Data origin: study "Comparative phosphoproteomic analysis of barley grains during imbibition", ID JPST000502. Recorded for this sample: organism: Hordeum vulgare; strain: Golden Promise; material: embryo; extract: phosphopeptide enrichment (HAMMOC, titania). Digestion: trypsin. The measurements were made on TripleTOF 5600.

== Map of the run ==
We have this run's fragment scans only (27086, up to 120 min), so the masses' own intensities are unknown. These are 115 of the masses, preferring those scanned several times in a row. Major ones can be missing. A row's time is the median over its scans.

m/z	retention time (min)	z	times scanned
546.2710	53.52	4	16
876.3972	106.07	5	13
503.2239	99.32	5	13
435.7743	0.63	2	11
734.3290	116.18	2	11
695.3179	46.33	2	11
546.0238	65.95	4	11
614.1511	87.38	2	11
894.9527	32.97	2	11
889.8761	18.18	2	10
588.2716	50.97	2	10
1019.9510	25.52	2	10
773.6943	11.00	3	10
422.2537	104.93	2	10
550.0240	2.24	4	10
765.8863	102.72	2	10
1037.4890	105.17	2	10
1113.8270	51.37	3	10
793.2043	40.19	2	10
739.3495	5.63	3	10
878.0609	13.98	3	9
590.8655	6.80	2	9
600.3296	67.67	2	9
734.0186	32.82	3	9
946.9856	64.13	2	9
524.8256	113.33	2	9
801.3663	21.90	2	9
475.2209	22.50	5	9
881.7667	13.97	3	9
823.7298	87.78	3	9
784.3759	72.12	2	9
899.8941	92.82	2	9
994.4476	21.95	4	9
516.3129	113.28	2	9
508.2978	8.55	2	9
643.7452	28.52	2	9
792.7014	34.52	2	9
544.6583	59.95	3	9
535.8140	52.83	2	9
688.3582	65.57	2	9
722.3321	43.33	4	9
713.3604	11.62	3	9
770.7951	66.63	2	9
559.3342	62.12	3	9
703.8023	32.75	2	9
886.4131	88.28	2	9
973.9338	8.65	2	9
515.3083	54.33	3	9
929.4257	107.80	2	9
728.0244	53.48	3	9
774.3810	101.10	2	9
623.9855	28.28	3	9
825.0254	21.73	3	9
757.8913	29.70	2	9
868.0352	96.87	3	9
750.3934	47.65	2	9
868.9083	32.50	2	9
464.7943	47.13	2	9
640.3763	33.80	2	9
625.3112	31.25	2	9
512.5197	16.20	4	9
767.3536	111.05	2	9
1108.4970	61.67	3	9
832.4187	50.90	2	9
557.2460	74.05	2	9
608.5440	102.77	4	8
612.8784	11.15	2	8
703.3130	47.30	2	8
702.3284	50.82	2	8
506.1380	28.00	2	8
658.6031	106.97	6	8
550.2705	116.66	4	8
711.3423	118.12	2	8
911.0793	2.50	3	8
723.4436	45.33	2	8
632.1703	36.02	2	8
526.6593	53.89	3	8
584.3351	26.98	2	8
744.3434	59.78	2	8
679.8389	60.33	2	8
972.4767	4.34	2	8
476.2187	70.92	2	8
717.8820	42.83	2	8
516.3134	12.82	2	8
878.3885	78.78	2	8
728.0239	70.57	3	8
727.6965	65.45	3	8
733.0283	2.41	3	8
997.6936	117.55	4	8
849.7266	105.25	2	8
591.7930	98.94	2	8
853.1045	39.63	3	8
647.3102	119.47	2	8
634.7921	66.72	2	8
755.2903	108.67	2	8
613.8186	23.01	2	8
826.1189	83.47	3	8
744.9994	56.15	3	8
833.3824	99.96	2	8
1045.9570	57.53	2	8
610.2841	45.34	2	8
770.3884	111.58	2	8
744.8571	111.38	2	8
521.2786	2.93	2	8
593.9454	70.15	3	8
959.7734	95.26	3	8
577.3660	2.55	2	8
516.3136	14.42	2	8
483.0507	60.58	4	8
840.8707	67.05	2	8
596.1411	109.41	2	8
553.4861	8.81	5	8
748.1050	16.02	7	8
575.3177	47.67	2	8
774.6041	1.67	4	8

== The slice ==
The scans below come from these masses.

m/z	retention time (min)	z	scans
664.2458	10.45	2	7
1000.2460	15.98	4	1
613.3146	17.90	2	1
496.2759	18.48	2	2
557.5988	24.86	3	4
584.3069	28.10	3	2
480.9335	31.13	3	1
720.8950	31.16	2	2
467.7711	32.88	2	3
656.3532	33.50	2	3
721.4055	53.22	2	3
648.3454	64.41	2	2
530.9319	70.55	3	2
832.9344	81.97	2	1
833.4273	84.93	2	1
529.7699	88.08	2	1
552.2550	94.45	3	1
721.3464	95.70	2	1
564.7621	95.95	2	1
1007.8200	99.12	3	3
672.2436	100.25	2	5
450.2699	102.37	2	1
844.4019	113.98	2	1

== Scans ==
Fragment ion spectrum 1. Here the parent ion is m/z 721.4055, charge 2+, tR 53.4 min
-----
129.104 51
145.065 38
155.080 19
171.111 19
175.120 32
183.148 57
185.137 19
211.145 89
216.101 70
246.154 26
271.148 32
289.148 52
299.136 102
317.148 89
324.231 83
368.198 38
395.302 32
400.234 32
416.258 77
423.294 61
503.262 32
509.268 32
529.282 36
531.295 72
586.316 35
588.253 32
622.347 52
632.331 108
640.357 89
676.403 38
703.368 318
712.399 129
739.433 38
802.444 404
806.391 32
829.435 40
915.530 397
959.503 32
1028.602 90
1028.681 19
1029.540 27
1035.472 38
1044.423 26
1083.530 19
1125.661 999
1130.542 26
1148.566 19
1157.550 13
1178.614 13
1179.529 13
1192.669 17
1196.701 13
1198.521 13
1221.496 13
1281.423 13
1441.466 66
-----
Peaks accounted for: 175.120 [y1] | 246.154 [y2] | 416.258 [y4] | 531.295 [y5] | 632.331 [y6] | 703.368 [y7] | 802.444 [y8] | 915.530 [y9] | 1028.602 [y10] | 1125.661 [y11] | 216.101 [b3] | 317.148 [b4] | 640.357 [b7] | 739.433 [b8] | 299.136 [b4-H2O] | 509.268 [b6-H2O] | 622.347 [b7-H2O] | 289.148 [a4] | 712.399 [precursor-H2O++] | 171.111 [int. VA] | 183.148 [int. PI-CO] | 211.145 [int. PI] | 423.294 [int. PILV]
Peptide matches:
* SGATPILVATDVAAR [99%]

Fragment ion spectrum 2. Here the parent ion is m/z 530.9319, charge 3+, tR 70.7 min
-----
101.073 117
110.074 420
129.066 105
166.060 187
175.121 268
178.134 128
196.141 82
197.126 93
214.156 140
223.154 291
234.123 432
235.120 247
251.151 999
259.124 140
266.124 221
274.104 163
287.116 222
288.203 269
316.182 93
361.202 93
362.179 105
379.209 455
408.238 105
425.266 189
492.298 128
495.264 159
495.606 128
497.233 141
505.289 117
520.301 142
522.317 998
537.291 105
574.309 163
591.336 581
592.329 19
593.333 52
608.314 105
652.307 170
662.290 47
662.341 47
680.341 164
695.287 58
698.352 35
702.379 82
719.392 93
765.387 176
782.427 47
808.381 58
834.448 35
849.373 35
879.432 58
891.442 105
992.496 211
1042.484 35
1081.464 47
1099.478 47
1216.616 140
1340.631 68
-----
Peaks accounted for: none made
Peptide matches: not identified

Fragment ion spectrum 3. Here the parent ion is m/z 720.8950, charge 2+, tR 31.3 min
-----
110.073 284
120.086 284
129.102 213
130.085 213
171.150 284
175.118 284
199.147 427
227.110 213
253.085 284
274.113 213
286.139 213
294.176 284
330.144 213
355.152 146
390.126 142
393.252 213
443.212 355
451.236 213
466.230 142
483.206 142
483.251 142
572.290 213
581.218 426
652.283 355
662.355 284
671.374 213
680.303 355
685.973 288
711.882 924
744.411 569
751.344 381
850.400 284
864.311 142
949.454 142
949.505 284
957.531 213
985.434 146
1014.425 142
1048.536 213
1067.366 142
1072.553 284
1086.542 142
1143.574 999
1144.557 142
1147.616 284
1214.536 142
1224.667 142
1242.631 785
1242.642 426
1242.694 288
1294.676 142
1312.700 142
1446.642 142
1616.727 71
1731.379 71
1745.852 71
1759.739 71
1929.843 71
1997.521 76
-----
Peaks accounted for: 294.176 [y2] | 393.252 [y3] | 744.411 [y6] | 957.531 [y8] | 1072.553 [y9] | 1143.574 [y10] | 572.290 [y10++] | 1242.642 [y11] | 671.374 [y12++] | 199.147 [b2] | 1048.536 [b10] | 1147.616 [b11] | 1294.676 [b12] | 129.102 [y1-H2O] | 130.085 [y1-NH3] | 662.355 [y12-H2O++] | 466.230 [b9-H2O++] | 171.150 [a2] | 711.882 [precursor-H2O++] | 286.139 [int. VAD] | 451.236 [int. VHDV] | 110.073 [imm(H)]
Peptide matches:
* VVVADNVHDVVFK [99%]

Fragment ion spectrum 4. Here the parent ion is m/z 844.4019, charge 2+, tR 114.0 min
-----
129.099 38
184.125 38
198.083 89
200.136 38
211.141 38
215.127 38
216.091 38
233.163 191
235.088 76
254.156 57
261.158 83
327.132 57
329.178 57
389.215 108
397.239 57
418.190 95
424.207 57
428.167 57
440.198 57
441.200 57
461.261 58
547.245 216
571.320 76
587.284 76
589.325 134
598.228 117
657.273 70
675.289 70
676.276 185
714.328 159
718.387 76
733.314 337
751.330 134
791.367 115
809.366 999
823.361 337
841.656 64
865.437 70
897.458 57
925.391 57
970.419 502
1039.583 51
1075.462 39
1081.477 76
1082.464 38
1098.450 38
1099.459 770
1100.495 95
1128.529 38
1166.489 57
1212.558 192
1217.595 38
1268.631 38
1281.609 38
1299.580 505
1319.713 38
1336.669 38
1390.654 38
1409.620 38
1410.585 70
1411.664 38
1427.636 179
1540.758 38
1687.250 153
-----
Peaks accounted for: 547.245 [y4] | 823.361 [y6] | 970.419 [y7] | 1099.459 [y8] | 1212.558 [y9] | 1299.580 [y10] | 1427.636 [y11] | 714.328 [y11++] | 1540.758 [y12] | 261.158 [b2] | 389.215 [b3] | 589.325 [b5] | 718.387 [b6] | 865.437 [b7] | 1081.477 [y8-H2O] | 1082.464 [y8-NH3] | 1409.620 [y11-H2O] | 571.320 [b5-H2O] | 233.163 [a2] | 329.178 [int. LQS]
Peptide matches:
* FLQSLEFFEENER [99%]

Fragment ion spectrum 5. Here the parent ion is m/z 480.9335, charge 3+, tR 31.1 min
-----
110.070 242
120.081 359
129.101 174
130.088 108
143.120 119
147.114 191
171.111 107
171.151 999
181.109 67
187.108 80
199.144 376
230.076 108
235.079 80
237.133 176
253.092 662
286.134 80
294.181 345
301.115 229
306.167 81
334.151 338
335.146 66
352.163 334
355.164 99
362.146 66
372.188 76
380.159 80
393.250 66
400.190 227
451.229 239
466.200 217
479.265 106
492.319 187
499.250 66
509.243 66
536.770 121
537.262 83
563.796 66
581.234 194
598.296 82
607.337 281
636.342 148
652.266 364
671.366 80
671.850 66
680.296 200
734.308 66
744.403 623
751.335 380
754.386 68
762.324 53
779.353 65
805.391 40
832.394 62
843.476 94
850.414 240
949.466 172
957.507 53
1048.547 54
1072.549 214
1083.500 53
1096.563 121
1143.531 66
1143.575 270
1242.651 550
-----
Same neutral mass as scan 3, at another charge and at about the same time. Shared peaks include that scan's b10, y2, y3, y6, y9, y10, y11 and y12++.
Peaks accounted for: 147.114 [y1] | 294.181 [y2] | 393.250 [y3] | 492.319 [y4] | 607.337 [y5] | 744.403 [y6] | 843.476 [y7] | 957.507 [y8] | 479.265 [y8++] | 1072.549 [y9] | 536.770 [y9++] | 1143.575 [y10] | 1242.651 [y11] | 671.366 [y12++] | 199.144 [b2] | 949.466 [b9] | 1048.547 [b10] | 129.101 [y1-H2O] | 130.088 [y1-NH3] | 171.151 [a2] | 171.111 [int. VA] | 230.076 [int. DN] | 237.133 [int. VH] | 253.092 [int. HD] | 301.115 [int. ADN] | 352.163 [int. VHD] | 451.229 [int. VHDV] | 110.070 [imm(H)] | 120.081 [imm(F)]
Peptide matches:
* VVVADNVHDVVFK [99%]

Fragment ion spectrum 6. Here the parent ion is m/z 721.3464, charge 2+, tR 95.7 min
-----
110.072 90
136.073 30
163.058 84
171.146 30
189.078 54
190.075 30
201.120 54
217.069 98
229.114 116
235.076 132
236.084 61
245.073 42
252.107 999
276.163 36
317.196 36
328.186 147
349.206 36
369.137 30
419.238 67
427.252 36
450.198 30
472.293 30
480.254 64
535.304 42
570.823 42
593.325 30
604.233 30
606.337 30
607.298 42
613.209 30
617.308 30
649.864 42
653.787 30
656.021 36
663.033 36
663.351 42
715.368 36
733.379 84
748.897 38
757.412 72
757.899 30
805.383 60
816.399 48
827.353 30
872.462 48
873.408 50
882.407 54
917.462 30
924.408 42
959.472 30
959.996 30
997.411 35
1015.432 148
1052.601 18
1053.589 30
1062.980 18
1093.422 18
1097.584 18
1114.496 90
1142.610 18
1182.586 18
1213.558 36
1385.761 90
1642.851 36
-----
Peaks accounted for: 349.206 [y3] | 733.379 [y7] | 1015.432 [y9] | 1114.496 [y10] | 1213.558 [y11] | 607.298 [y11++] | 229.114 [b2] | 328.186 [b3] | 427.252 [b4] | 715.368 [y7-H2O] | 816.399 [y8-H3PO4] | 917.462 [y9-H3PO4] | 997.411 [y9-H2O] | 201.120 [a2]
Peptide matches:
* VEVVTT[+79.9663]PDATTTK [85%]
* VEVVT[+79.9663]TPDATTTK [5%]

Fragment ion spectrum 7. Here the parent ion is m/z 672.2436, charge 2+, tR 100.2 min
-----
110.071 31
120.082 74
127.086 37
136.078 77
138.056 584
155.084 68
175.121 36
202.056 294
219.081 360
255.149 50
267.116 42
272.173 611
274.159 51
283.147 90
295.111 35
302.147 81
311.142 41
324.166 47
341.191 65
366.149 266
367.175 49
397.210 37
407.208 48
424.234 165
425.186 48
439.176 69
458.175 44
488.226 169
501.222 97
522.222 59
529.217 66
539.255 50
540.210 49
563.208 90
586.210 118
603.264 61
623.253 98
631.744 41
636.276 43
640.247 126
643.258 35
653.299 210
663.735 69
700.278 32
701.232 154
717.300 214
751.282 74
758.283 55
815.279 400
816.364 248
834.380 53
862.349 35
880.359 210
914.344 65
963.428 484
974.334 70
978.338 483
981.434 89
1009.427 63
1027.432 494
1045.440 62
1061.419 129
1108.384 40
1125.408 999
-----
Peaks accounted for: 175.121 [y1] | 272.173 [y2] | 439.176 [y3] | 586.210 [y4] | 701.232 [y5] | 815.279 [y6] | 978.338 [y7] | 1125.408 [y8] | 563.208 [y8++] | 219.081 [b2] | 366.149 [b3] | 529.217 [b4] | 643.258 [b5] | 758.283 [b6] | 255.149 [y2-NH3] | 341.191 [y3-H3PO4] | 488.226 [y4-H3PO4] | 603.264 [y5-H3PO4] | 717.300 [y6-H3PO4] | 751.282 [y6-CH4SO] | 880.359 [y7-H3PO4] | 914.344 [y7-CH4SO] | 1027.432 [y8-H3PO4] | 1061.419 [y8-CH4SO] | 1108.384 [y8-NH3] | 155.084 [b2-CH4SO] | 974.334 [b8-H3PO4] | 501.222 [a4] | 623.253 [precursor-H3PO4++] | 640.247 [precursor-CH4SO++] | 663.735 [precursor-NH3++] | 267.116 [int. M[+15.9949]F-CO] | 283.147 [int. FY-CO] | 295.111 [int. M[+15.9949]F] | 311.142 [int. FY] | 425.186 [int. FYN] | 458.175 [int. M[+15.9949]FY] | 540.210 [int. FYND] | 120.082 [imm(F)] | 136.078 [imm(Y)]
Peptide matches:
* AM[+15.9949]FYNDM[+15.9949]S[+79.9663]PR [99%]

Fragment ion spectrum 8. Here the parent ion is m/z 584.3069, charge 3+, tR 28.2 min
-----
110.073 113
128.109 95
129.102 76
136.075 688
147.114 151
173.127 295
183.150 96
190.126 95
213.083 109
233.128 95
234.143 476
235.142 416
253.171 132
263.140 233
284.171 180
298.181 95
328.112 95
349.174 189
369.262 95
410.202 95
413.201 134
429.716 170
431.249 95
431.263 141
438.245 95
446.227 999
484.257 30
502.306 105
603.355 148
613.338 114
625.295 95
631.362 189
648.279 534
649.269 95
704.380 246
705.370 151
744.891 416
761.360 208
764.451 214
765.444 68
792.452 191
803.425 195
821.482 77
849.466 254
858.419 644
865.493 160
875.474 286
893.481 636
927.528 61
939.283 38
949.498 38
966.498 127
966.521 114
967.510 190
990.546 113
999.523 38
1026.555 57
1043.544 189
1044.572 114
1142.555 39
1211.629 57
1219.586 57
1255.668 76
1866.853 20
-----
Peaks accounted for: 147.114 [y1] | 234.143 [y2] | 349.174 [y3] | 446.227 [y4] | 648.279 [y6] | 761.360 [y7] | 858.419 [y8] | 429.716 [y8++] | 1219.586 [y11] | 744.891 [y13++] | 263.140 [b2] | 792.452 [b6] | 893.481 [b7] | 990.546 [b8] | 129.102 [y1-H2O] | 875.474 [b7-H2O] | 438.245 [b7-H2O++] | 235.142 [a2] | 764.451 [a6] | 865.493 [a7] | 369.262 [int. VIR] | 136.075 [imm(Y)]
Peptide matches:
* YVIRPYTPISDPDSK [99%]

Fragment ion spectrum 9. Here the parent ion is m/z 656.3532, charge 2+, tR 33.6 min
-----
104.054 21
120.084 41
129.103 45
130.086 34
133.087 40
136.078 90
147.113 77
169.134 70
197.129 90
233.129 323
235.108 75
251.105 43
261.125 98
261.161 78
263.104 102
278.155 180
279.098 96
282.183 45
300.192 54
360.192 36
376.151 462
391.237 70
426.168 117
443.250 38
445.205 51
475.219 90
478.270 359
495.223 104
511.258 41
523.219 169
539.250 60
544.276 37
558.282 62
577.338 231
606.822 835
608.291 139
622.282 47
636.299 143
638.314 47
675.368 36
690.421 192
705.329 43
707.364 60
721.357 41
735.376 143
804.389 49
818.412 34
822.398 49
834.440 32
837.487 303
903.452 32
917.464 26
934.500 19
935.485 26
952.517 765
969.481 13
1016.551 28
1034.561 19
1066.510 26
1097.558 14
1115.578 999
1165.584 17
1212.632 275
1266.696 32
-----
Peaks accounted for: 147.113 [y1] | 278.155 [y2] | 391.237 [y3] | 478.270 [y4] | 577.338 [y5] | 690.421 [y6] | 837.487 [y7] | 952.517 [y8] | 1115.578 [y9] | 1212.632 [y10] | 606.822 [y10++] | 197.129 [b2] | 360.192 [b3] | 475.219 [b4] | 622.282 [b5] | 735.376 [b6] | 834.440 [b7] | 1034.561 [b9] | 1165.584 [b10] | 129.103 [y1-H2O] | 130.086 [y1-NH3] | 261.125 [y2-NH3] | 934.500 [y8-H2O] | 935.485 [y8-NH3] | 1097.558 [y9-H2O] | 903.452 [b8-H2O] | 1016.551 [b9-H2O] | 169.134 [a2] | 235.108 [int. DF-CO] | 251.105 [int. YD-CO] | 261.161 [int. FL] | 263.104 [int. DF] | 279.098 [int. YD] | 282.183 [int. LVS-H2O] | 300.192 [int. LVS] | 376.151 [int. PYD] | 426.168 [int. YDF] | 523.219 [int. PYDF] | 539.250 [int. YDFL] | 636.299 [int. PYDFL] | 104.054 [imm(M)] | 120.084 [imm(F)] | 136.078 [imm(Y)]
Peptide matches:
* VPYDFLVSLMK [99%]

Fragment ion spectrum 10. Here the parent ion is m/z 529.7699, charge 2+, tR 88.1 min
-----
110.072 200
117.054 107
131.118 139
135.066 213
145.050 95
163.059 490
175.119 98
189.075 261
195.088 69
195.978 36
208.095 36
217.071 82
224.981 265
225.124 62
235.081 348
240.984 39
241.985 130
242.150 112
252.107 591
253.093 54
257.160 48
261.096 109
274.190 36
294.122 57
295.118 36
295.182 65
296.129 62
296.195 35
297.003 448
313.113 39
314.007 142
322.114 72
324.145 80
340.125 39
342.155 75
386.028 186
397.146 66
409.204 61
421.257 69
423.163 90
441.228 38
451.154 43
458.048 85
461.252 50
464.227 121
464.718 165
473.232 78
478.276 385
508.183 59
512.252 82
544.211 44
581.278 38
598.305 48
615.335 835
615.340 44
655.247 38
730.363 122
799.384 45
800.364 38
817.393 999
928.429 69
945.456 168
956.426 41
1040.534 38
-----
Peaks accounted for: 175.119 [y1] | 274.190 [y2] | 421.257 [y3] | 478.276 [y4] | 615.335 [y5] | 730.363 [y6] | 817.393 [y7] | 409.204 [y7++] | 945.456 [y8] | 473.232 [y8++] | 242.150 [b2] | 581.278 [b5] | 257.160 [y2-NH3] | 461.252 [y4-NH3] | 598.305 [y5-NH3] | 799.384 [y7-H2O] | 800.364 [y7-NH3] | 928.429 [y8-NH3] | 464.227 [y8-H2O++] | 464.718 [y8-NH3++] | 225.124 [b2-NH3] | 195.088 [int. HG] | 253.093 [int. DH] | 322.114 [int. SDH-H2O] | 340.125 [int. SDH] | 342.155 [int. HGF] | 397.146 [int. SDHG] | 441.228 [int. HGFV] | 110.072 [imm(H)]
Peptide matches:
* IQSDHGFVR [99%]

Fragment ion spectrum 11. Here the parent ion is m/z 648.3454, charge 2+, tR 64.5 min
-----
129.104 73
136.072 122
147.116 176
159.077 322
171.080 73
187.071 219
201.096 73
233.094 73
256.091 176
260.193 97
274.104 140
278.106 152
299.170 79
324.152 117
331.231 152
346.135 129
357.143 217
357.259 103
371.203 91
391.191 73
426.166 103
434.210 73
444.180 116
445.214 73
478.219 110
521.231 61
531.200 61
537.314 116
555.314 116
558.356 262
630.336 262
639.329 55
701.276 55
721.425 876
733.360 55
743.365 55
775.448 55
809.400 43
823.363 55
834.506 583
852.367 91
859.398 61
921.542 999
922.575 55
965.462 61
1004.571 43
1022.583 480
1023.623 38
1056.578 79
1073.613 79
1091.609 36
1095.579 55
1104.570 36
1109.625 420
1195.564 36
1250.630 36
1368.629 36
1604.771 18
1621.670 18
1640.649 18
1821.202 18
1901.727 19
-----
Peaks accounted for: 260.193 [y2] | 331.231 [y3] | 558.356 [y5] | 721.425 [y6] | 834.506 [y7] | 921.542 [y8] | 1022.583 [y9] | 1109.625 [y10] | 555.314 [y10++] | 187.071 [b2] | 274.104 [b3] | 852.367 [b8] | 965.462 [b9] | 129.104 [y1-H2O] | 1004.571 [y9-H2O] | 1091.609 [y10-H2O] | 256.091 [b3-H2O] | 357.143 [b4-H2O] | 444.180 [b5-H2O] | 159.077 [a2] | 639.329 [precursor-H2O++] | 299.170 [int. NIA]
Peptide matches:
* DASTSLYNIAIK [99%]

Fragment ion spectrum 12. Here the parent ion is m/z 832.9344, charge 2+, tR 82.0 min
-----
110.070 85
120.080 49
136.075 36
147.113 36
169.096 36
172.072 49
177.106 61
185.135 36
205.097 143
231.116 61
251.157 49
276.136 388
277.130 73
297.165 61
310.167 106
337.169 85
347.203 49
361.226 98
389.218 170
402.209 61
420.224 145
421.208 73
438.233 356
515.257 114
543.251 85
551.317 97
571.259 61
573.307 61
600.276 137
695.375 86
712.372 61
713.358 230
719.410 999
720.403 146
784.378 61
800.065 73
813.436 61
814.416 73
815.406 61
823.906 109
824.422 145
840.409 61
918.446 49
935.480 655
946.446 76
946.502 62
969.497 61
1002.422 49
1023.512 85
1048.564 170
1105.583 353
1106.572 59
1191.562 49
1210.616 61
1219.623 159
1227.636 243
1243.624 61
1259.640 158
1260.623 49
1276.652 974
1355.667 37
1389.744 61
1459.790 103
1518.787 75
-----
Peaks accounted for: 147.113 [y1] | 438.233 [y3] | 551.317 [y4] | 719.410 [y6] | 935.480 [y8] | 1048.564 [y9] | 1105.583 [y10] | 1219.623 [y11] | 1276.652 [y12] | 1389.744 [y13] | 695.375 [y13++] | 205.097 [b2] | 276.136 [b3] | 389.218 [b4] | 946.446 [b10] | 1227.636 [b13] | 420.224 [y3-H2O] | 421.208 [y3-NH3] | 918.446 [y8-NH3] | 1259.640 [y12-NH3] | 543.251 [b6-NH3] | 600.276 [b7-NH3] | 712.372 [b8-H2O] | 713.358 [b8-NH3] | 813.436 [b9-H2O] | 814.416 [b9-NH3] | 1210.616 [b13-NH3] | 824.422 [precursor-NH3++] | 169.096 [int. PA] | 172.072 [int. GN] | 573.307 [int. PAIQY] | 120.080 [imm(F)] | 136.075 [imm(Y)]
Peptide matches:
* GFAIGNGLTDPAIQYK [99%]

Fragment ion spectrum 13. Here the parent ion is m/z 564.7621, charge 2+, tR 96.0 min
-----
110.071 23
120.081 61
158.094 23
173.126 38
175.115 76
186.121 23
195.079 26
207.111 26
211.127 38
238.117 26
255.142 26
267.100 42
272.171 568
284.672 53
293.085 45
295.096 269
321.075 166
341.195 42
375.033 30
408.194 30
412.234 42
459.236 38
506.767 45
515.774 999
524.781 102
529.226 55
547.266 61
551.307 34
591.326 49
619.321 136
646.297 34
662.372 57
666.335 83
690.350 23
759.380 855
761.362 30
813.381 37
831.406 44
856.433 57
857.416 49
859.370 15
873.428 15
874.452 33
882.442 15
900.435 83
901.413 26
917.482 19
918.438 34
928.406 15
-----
Peaks accounted for: 272.171 [y2] | 813.381 [y6] | 619.321 [b5] | 690.350 [b6] | 158.094 [y1-NH3] | 255.142 [y2-NH3] | 341.195 [y3-H3PO4] | 412.234 [y4-H3PO4] | 759.380 [b7-H3PO4] | 856.433 [b8-H3PO4] | 591.326 [a5] | 515.774 [precursor-H3PO4++] | 120.081 [imm(F)]
Peptide matches:
* DLSRFAS[+79.9663]PR [75%]

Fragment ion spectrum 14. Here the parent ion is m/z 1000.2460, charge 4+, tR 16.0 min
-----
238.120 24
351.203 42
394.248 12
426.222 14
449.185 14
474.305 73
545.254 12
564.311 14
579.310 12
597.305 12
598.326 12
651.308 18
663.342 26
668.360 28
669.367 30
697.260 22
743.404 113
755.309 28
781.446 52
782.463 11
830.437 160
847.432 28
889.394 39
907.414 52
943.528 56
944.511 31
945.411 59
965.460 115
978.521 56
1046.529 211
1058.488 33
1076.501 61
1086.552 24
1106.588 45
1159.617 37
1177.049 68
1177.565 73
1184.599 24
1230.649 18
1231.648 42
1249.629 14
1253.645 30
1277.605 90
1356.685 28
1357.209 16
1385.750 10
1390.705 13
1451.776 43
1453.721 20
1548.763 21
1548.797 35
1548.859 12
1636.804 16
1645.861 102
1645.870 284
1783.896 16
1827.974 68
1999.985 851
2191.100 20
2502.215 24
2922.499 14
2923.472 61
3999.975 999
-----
Peaks accounted for: 474.305 [y4] | 743.404 [y7] | 830.437 [y8] | 943.528 [y9] | 1106.588 [y10] | 1253.645 [y11] | 1451.776 [y13] | 1548.797 [y14] | 1645.861 [y15] | 2922.499 [y26] | 449.185 [b4] | 1076.501 [b11] | 1177.049 [b22++] | 1086.552 [y19-H2O++] | 351.203 [b4-H3PO4] | 663.342 [b8-H3PO4] | 945.411 [b10-H2O] | 978.521 [b11-H3PO4] | 1058.488 [b11-H2O] | 545.254 [int. HPYF]
Peptide matches:
* LPAS[+79.9663]PSGATTIPNPISSHPYFHPPPTFYISPGDVSLR [85%]

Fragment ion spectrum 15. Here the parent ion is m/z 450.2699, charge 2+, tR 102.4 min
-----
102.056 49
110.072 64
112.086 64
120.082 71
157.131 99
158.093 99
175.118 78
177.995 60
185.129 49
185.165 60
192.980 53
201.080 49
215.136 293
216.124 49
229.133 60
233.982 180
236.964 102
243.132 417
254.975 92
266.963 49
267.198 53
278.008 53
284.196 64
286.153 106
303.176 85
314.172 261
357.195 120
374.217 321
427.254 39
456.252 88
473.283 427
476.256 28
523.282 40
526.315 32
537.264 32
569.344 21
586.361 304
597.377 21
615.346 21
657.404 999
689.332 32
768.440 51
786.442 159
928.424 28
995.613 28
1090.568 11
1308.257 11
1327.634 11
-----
Peaks accounted for: 175.118 [y1] | 303.176 [y3] | 374.217 [y4] | 473.283 [y5] | 586.361 [y6] | 657.404 [y7] | 786.442 [y8] | 243.132 [b2] | 314.172 [b3] | 427.254 [b4] | 526.315 [b5] | 158.093 [y1-NH3] | 229.133 [y2-NH3] | 286.153 [y3-NH3] | 357.195 [y4-NH3] | 456.252 [y5-NH3] | 569.344 [y6-NH3] | 768.440 [y8-H2O] | 215.136 [a2] | 157.131 [int. AL-CO] | 185.129 [int. AL] | 284.196 [int. ALV] | 112.086 [imm(R-NH3)]
Peptide matches:
* LEALVAGAR [99%]

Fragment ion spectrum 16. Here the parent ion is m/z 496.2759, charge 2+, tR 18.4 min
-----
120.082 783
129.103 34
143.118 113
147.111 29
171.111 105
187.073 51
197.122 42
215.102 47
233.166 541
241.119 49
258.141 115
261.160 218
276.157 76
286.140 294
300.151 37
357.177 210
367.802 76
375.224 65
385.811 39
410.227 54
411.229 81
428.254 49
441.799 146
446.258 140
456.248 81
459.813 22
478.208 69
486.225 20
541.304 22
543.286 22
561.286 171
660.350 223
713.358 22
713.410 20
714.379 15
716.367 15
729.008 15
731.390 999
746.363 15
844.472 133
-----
Peaks accounted for: 147.111 [y1] | 276.157 [y2] | 375.224 [y3] | 446.258 [y4] | 561.286 [y5] | 660.350 [y6] | 731.390 [y7] | 844.472 [y8] | 261.160 [b2] | 129.103 [y1-H2O] | 258.141 [y2-H2O] | 428.254 [y4-H2O] | 543.286 [y5-H2O] | 714.379 [y7-NH3] | 233.166 [a2] | 143.118 [int. AV-CO] | 171.111 [int. AV] | 215.102 [int. VD] | 286.140 [int. AVD] | 300.151 [int. AVE] | 357.177 [int. AVDA] | 120.082 [imm(F)]
Peptide matches:
* FLAVDAVEK [99%]

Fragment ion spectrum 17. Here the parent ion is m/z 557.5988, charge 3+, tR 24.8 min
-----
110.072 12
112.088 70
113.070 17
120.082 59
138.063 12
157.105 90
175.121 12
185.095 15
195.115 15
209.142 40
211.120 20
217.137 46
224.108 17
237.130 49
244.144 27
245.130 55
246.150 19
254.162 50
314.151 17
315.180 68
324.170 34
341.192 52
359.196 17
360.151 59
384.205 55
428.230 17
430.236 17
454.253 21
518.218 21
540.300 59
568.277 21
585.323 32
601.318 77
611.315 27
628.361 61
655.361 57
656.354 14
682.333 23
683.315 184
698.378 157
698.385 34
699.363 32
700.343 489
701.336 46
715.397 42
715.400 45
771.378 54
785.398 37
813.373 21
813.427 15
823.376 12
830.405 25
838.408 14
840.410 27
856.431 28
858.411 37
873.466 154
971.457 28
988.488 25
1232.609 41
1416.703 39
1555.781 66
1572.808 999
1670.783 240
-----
Peaks accounted for: 175.121 [y1] | 813.373 [y6] | 971.457 [y8] | 254.162 [b2] | 341.192 [b3] | 585.323 [b5] | 700.343 [b6] | 771.378 [b7] | 858.411 [b8] | 244.144 [y2-H3PO4] | 315.180 [y3-H3PO4] | 715.400 [y6-H3PO4] | 873.466 [y8-H3PO4] | 988.488 [y9-H3PO4] | 1232.609 [y11-H3PO4] | 1416.703 [y13-H3PO4] | 237.130 [b2-NH3] | 324.170 [b3-NH3] | 568.277 [b5-NH3] | 682.333 [b6-H2O] | 683.315 [b6-NH3] | 840.410 [b8-H2O] | 1670.783 [precursor] | 112.088 [imm(R-NH3)] | 120.082 [imm(F)]
Peptide matches:
* RPSPFDASPFRAS[+79.9663]R [98%]

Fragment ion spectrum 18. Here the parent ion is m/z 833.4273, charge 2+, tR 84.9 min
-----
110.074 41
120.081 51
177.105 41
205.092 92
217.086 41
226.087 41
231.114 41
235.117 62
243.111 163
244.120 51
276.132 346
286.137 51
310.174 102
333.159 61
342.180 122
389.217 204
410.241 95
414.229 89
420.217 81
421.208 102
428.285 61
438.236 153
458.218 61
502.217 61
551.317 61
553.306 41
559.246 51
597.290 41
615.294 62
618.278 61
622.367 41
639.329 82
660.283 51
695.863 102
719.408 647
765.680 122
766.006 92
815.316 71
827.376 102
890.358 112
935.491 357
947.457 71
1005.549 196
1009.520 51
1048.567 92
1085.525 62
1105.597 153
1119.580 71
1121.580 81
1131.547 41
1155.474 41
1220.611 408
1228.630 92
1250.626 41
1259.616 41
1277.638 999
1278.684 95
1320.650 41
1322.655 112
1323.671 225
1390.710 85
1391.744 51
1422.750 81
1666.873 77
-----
Against scan 12, the neutral mass is about 0.99 Da heavier. Recurring here: that scan's b3, b4, y3, y4, y6, y8, y9 and y10. Moved by the same mass, divided by the ion's charge: scan 12's b13 to 1228.630, y11 to 1220.611, y12 to 1277.638, y13 to 1390.710, y13++ to 695.863.
Peaks accounted for: 310.174 [y2] | 438.236 [y3] | 551.317 [y4] | 622.367 [y5] | 719.408 [y6] | 935.491 [y8] | 1048.567 [y9] | 1105.597 [y10] | 553.306 [y10++] | 1220.611 [y11] | 1277.638 [y12] | 639.329 [y12++] | 1390.710 [y13] | 695.863 [y13++] | 276.132 [b3] | 389.217 [b4] | 618.278 [b7] | 947.457 [b10] | 1228.630 [b13] | 421.208 [y3-NH3] | 1259.616 [y12-H2O] | 177.105 [a2] | 410.241 [int. PAIQ] | 120.081 [imm(F)]
Peptide matches:
* GFAIGN[+0.9840]GLTDPAIQYK [99%]

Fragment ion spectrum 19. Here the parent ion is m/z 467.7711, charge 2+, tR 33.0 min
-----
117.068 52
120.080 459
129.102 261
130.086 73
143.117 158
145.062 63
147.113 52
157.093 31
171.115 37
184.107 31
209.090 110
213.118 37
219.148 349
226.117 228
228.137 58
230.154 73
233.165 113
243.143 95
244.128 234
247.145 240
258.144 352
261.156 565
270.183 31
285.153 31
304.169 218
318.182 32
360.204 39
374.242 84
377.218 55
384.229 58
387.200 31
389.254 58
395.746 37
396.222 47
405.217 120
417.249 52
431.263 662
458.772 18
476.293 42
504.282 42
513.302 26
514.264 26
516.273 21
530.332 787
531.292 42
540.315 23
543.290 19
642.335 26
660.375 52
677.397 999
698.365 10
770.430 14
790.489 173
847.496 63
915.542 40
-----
Peaks accounted for: 147.113 [y1] | 261.156 [y2] | 374.242 [y3] | 431.263 [y4] | 530.332 [y5] | 677.397 [y6] | 790.489 [y7] | 395.746 [y7++] | 847.496 [y8] | 145.062 [b2] | 258.144 [b3] | 405.217 [b4] | 504.282 [b5] | 129.102 [y1-H2O] | 130.086 [y1-NH3] | 244.128 [y2-NH3] | 513.302 [y5-NH3] | 660.375 [y6-NH3] | 387.200 [b4-H2O] | 543.290 [b6-H2O] | 770.430 [b8-H2O] | 230.154 [a3] | 377.218 [a4] | 458.772 [precursor-H2O++] | 143.117 [int. GL-CO] | 171.115 [int. GL] | 219.148 [int. FV-CO] | 228.137 [int. IN] | 247.145 [int. FV] | 270.183 [int. VGI] | 304.169 [int. FVG] | 318.182 [int. GLF] | 417.249 [int. GLFV] | 120.080 [imm(F)]
Peptide matches:
* SGLFVGINK [99%]

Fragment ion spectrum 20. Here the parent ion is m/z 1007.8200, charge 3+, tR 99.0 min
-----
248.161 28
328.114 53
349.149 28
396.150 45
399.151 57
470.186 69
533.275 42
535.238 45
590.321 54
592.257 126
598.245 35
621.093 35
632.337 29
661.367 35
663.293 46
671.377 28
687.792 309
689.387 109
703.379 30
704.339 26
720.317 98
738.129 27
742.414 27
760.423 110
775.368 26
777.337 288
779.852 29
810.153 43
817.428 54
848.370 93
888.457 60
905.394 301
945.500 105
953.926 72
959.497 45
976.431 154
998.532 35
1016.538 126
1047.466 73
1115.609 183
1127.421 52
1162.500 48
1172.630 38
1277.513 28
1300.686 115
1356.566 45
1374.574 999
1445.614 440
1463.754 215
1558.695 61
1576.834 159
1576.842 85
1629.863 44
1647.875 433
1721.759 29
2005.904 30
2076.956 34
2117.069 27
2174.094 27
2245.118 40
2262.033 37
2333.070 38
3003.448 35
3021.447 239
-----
Peaks accounted for: 248.161 [y2] | 535.238 [y5] | 592.257 [y6] | 663.293 [y7] | 720.317 [y8] | 777.337 [y9] | 848.370 [y10] | 905.394 [y11] | 976.431 [y12] | 1047.466 [y13] | 1162.500 [y14] | 1277.513 [y15] | 1374.574 [y16] | 687.792 [y16++] | 1445.614 [y17] | 1558.695 [y18] | 779.852 [y18++] | 1721.759 [y19] | 953.926 [y21++] | 2005.904 [y22] | 2076.956 [y23] | 2262.033 [y25] | 2333.070 [y26] | 590.321 [b5] | 689.387 [b6] | 760.423 [b7] | 945.500 [b9] | 1016.538 [b10] | 1115.609 [b11] | 1172.630 [b12] | 1300.686 [b13] | 1463.754 [b14] | 1576.834 [b15] | 1647.875 [b16] | 2117.069 [b21] | 2174.094 [b22] | 2245.118 [b23] | 1356.566 [y16-H2O] | 671.377 [b6-H2O] | 742.414 [b7-H2O] | 998.532 [b10-H2O] | 1629.863 [b16-H2O] | 3021.447 [precursor] | 328.114 [int. PDD] | 349.149 [int. GQY] | 399.151 [int. APDD] | 470.186 [int. PDDAA]
Peptide matches:
* IVTEFVAGQAVGQYLAPDDAAGAGGAGGDDTK [99%]

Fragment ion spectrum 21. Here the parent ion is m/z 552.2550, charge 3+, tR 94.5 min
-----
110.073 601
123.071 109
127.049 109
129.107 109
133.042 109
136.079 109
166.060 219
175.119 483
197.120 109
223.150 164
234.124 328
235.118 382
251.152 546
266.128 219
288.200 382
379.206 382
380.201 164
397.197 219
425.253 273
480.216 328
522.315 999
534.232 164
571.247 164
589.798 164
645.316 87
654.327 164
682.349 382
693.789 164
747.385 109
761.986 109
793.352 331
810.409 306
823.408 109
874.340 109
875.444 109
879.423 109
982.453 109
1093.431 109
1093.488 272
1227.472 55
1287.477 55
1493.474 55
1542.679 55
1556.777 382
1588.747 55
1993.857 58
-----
Peaks accounted for: 175.119 [y1] | 288.200 [y2] | 522.315 [y4] | 682.349 [y5] | 810.409 [y6] | 982.453 [y8] | 251.152 [b2] | 379.206 [b3] | 397.197 [y6-NH3++] | 589.798 [y10-H3PO4++] | 747.385 [b7-H3PO4] | 875.444 [b8-H3PO4] | 235.118 [int. PH] | 110.073 [imm(H)] | 133.042 [imm(C(cam))]
Peptide matches:
* LHQIT[+79.9663]GDQC[+57.0215]PHLR [99%]

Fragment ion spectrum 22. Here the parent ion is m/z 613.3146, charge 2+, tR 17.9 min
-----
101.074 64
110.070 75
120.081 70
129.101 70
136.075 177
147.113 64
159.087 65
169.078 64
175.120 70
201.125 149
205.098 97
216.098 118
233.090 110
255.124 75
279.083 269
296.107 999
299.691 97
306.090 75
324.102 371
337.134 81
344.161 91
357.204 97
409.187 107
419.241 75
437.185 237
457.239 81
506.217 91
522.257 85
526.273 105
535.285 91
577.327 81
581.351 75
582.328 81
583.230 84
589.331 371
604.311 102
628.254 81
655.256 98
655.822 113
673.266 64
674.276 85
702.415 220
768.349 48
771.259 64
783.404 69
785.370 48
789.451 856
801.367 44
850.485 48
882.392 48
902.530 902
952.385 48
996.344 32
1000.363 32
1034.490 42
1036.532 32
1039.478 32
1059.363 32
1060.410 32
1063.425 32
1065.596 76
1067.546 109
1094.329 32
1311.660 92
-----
Peaks accounted for: 147.113 [y1] | 589.331 [y5] | 702.415 [y6] | 789.451 [y7] | 902.530 [y8] | 1065.596 [y9] | 324.102 [b2] | 437.185 [b3] | 129.101 [y1-H2O] | 306.090 [b2-H2O] | 296.107 [a2] | 409.187 [a3] | 604.311 [precursor-H2O++] | 201.125 [int. IS] | 216.098 [int. SQ] | 457.239 [int. LSQQ] | 136.075 [imm(Y)]
Peptide matches:
* C[+57.0215]YISLSQQVK [99%]

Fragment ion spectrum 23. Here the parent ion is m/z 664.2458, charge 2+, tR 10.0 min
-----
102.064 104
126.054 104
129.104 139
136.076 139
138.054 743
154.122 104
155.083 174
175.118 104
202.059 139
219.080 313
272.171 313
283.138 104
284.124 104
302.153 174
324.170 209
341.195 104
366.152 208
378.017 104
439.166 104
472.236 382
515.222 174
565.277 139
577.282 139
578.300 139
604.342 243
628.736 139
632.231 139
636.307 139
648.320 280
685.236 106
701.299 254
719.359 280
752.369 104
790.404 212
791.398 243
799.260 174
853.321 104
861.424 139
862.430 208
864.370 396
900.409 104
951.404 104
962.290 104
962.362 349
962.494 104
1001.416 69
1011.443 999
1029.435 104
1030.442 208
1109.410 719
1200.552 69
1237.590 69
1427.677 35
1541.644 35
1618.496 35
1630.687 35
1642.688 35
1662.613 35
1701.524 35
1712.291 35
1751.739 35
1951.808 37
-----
Compared with scan 7, this peptide measures about 16.00 Da lighter. Recurring here: scan 7's b2, b3, y1, y2 and y3. Moved by the same mass: that scan's y5 to 685.236, y7 to 962.362, y8 to 1109.410.
Peaks accounted for: 175.118 [y1] | 272.171 [y2] | 439.166 [y3] | 685.236 [y5] | 962.362 [y7] | 1109.410 [y8] | 628.736 [y9++] | 219.080 [b2] | 366.152 [b3] | 341.195 [y3-H3PO4] | 472.236 [y4-H3PO4] | 701.299 [y6-H3PO4] | 864.370 [y7-H3PO4] | 1011.443 [y8-H3PO4] | 155.083 [b2-CH4SO] | 136.076 [imm(Y)]
Peptide matches:
* AM[+15.9949]FYNDMS[+79.9663]PR [99%]

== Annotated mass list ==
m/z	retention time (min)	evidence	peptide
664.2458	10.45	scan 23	AM[+15.9949]FYNDMS[+79.9663]PR
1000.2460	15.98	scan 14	LPAS[+79.9663]PSGATTIPNPISSHPYFHPPPTFYISPGDVSLR
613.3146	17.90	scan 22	C[+57.0215]YISLSQQVK
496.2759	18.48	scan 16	FLAVDAVEK
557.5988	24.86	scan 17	RPSPFDASPFRAS[+79.9663]R
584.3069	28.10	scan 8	YVIRPYTPISDPDSK
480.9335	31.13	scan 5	VVVADNVHDVVFK
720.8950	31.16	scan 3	VVVADNVHDVVFK
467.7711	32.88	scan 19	SGLFVGINK
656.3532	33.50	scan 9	VPYDFLVSLMK
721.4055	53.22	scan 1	SGATPILVATDVAAR
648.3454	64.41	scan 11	DASTSLYNIAIK
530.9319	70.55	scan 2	not assigned
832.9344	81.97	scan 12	GFAIGNGLTDPAIQYK
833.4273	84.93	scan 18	GFAIGN[+0.9840]GLTDPAIQYK
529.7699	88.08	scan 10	IQSDHGFVR
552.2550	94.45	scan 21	LHQIT[+79.9663]GDQC[+57.0215]PHLR
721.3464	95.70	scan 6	VEVVTT[+79.9663]PDATTTK (site uncertain)
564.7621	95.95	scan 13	DLSRFAS[+79.9663]PR (uncertain)
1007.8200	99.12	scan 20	IVTEFVAGQAVGQYLAPDDAAGAGGAGGDDTK
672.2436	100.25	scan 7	AM[+15.9949]FYNDM[+15.9949]S[+79.9663]PR
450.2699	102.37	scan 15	LEALVAGAR
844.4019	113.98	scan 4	FLQSLEFFEENER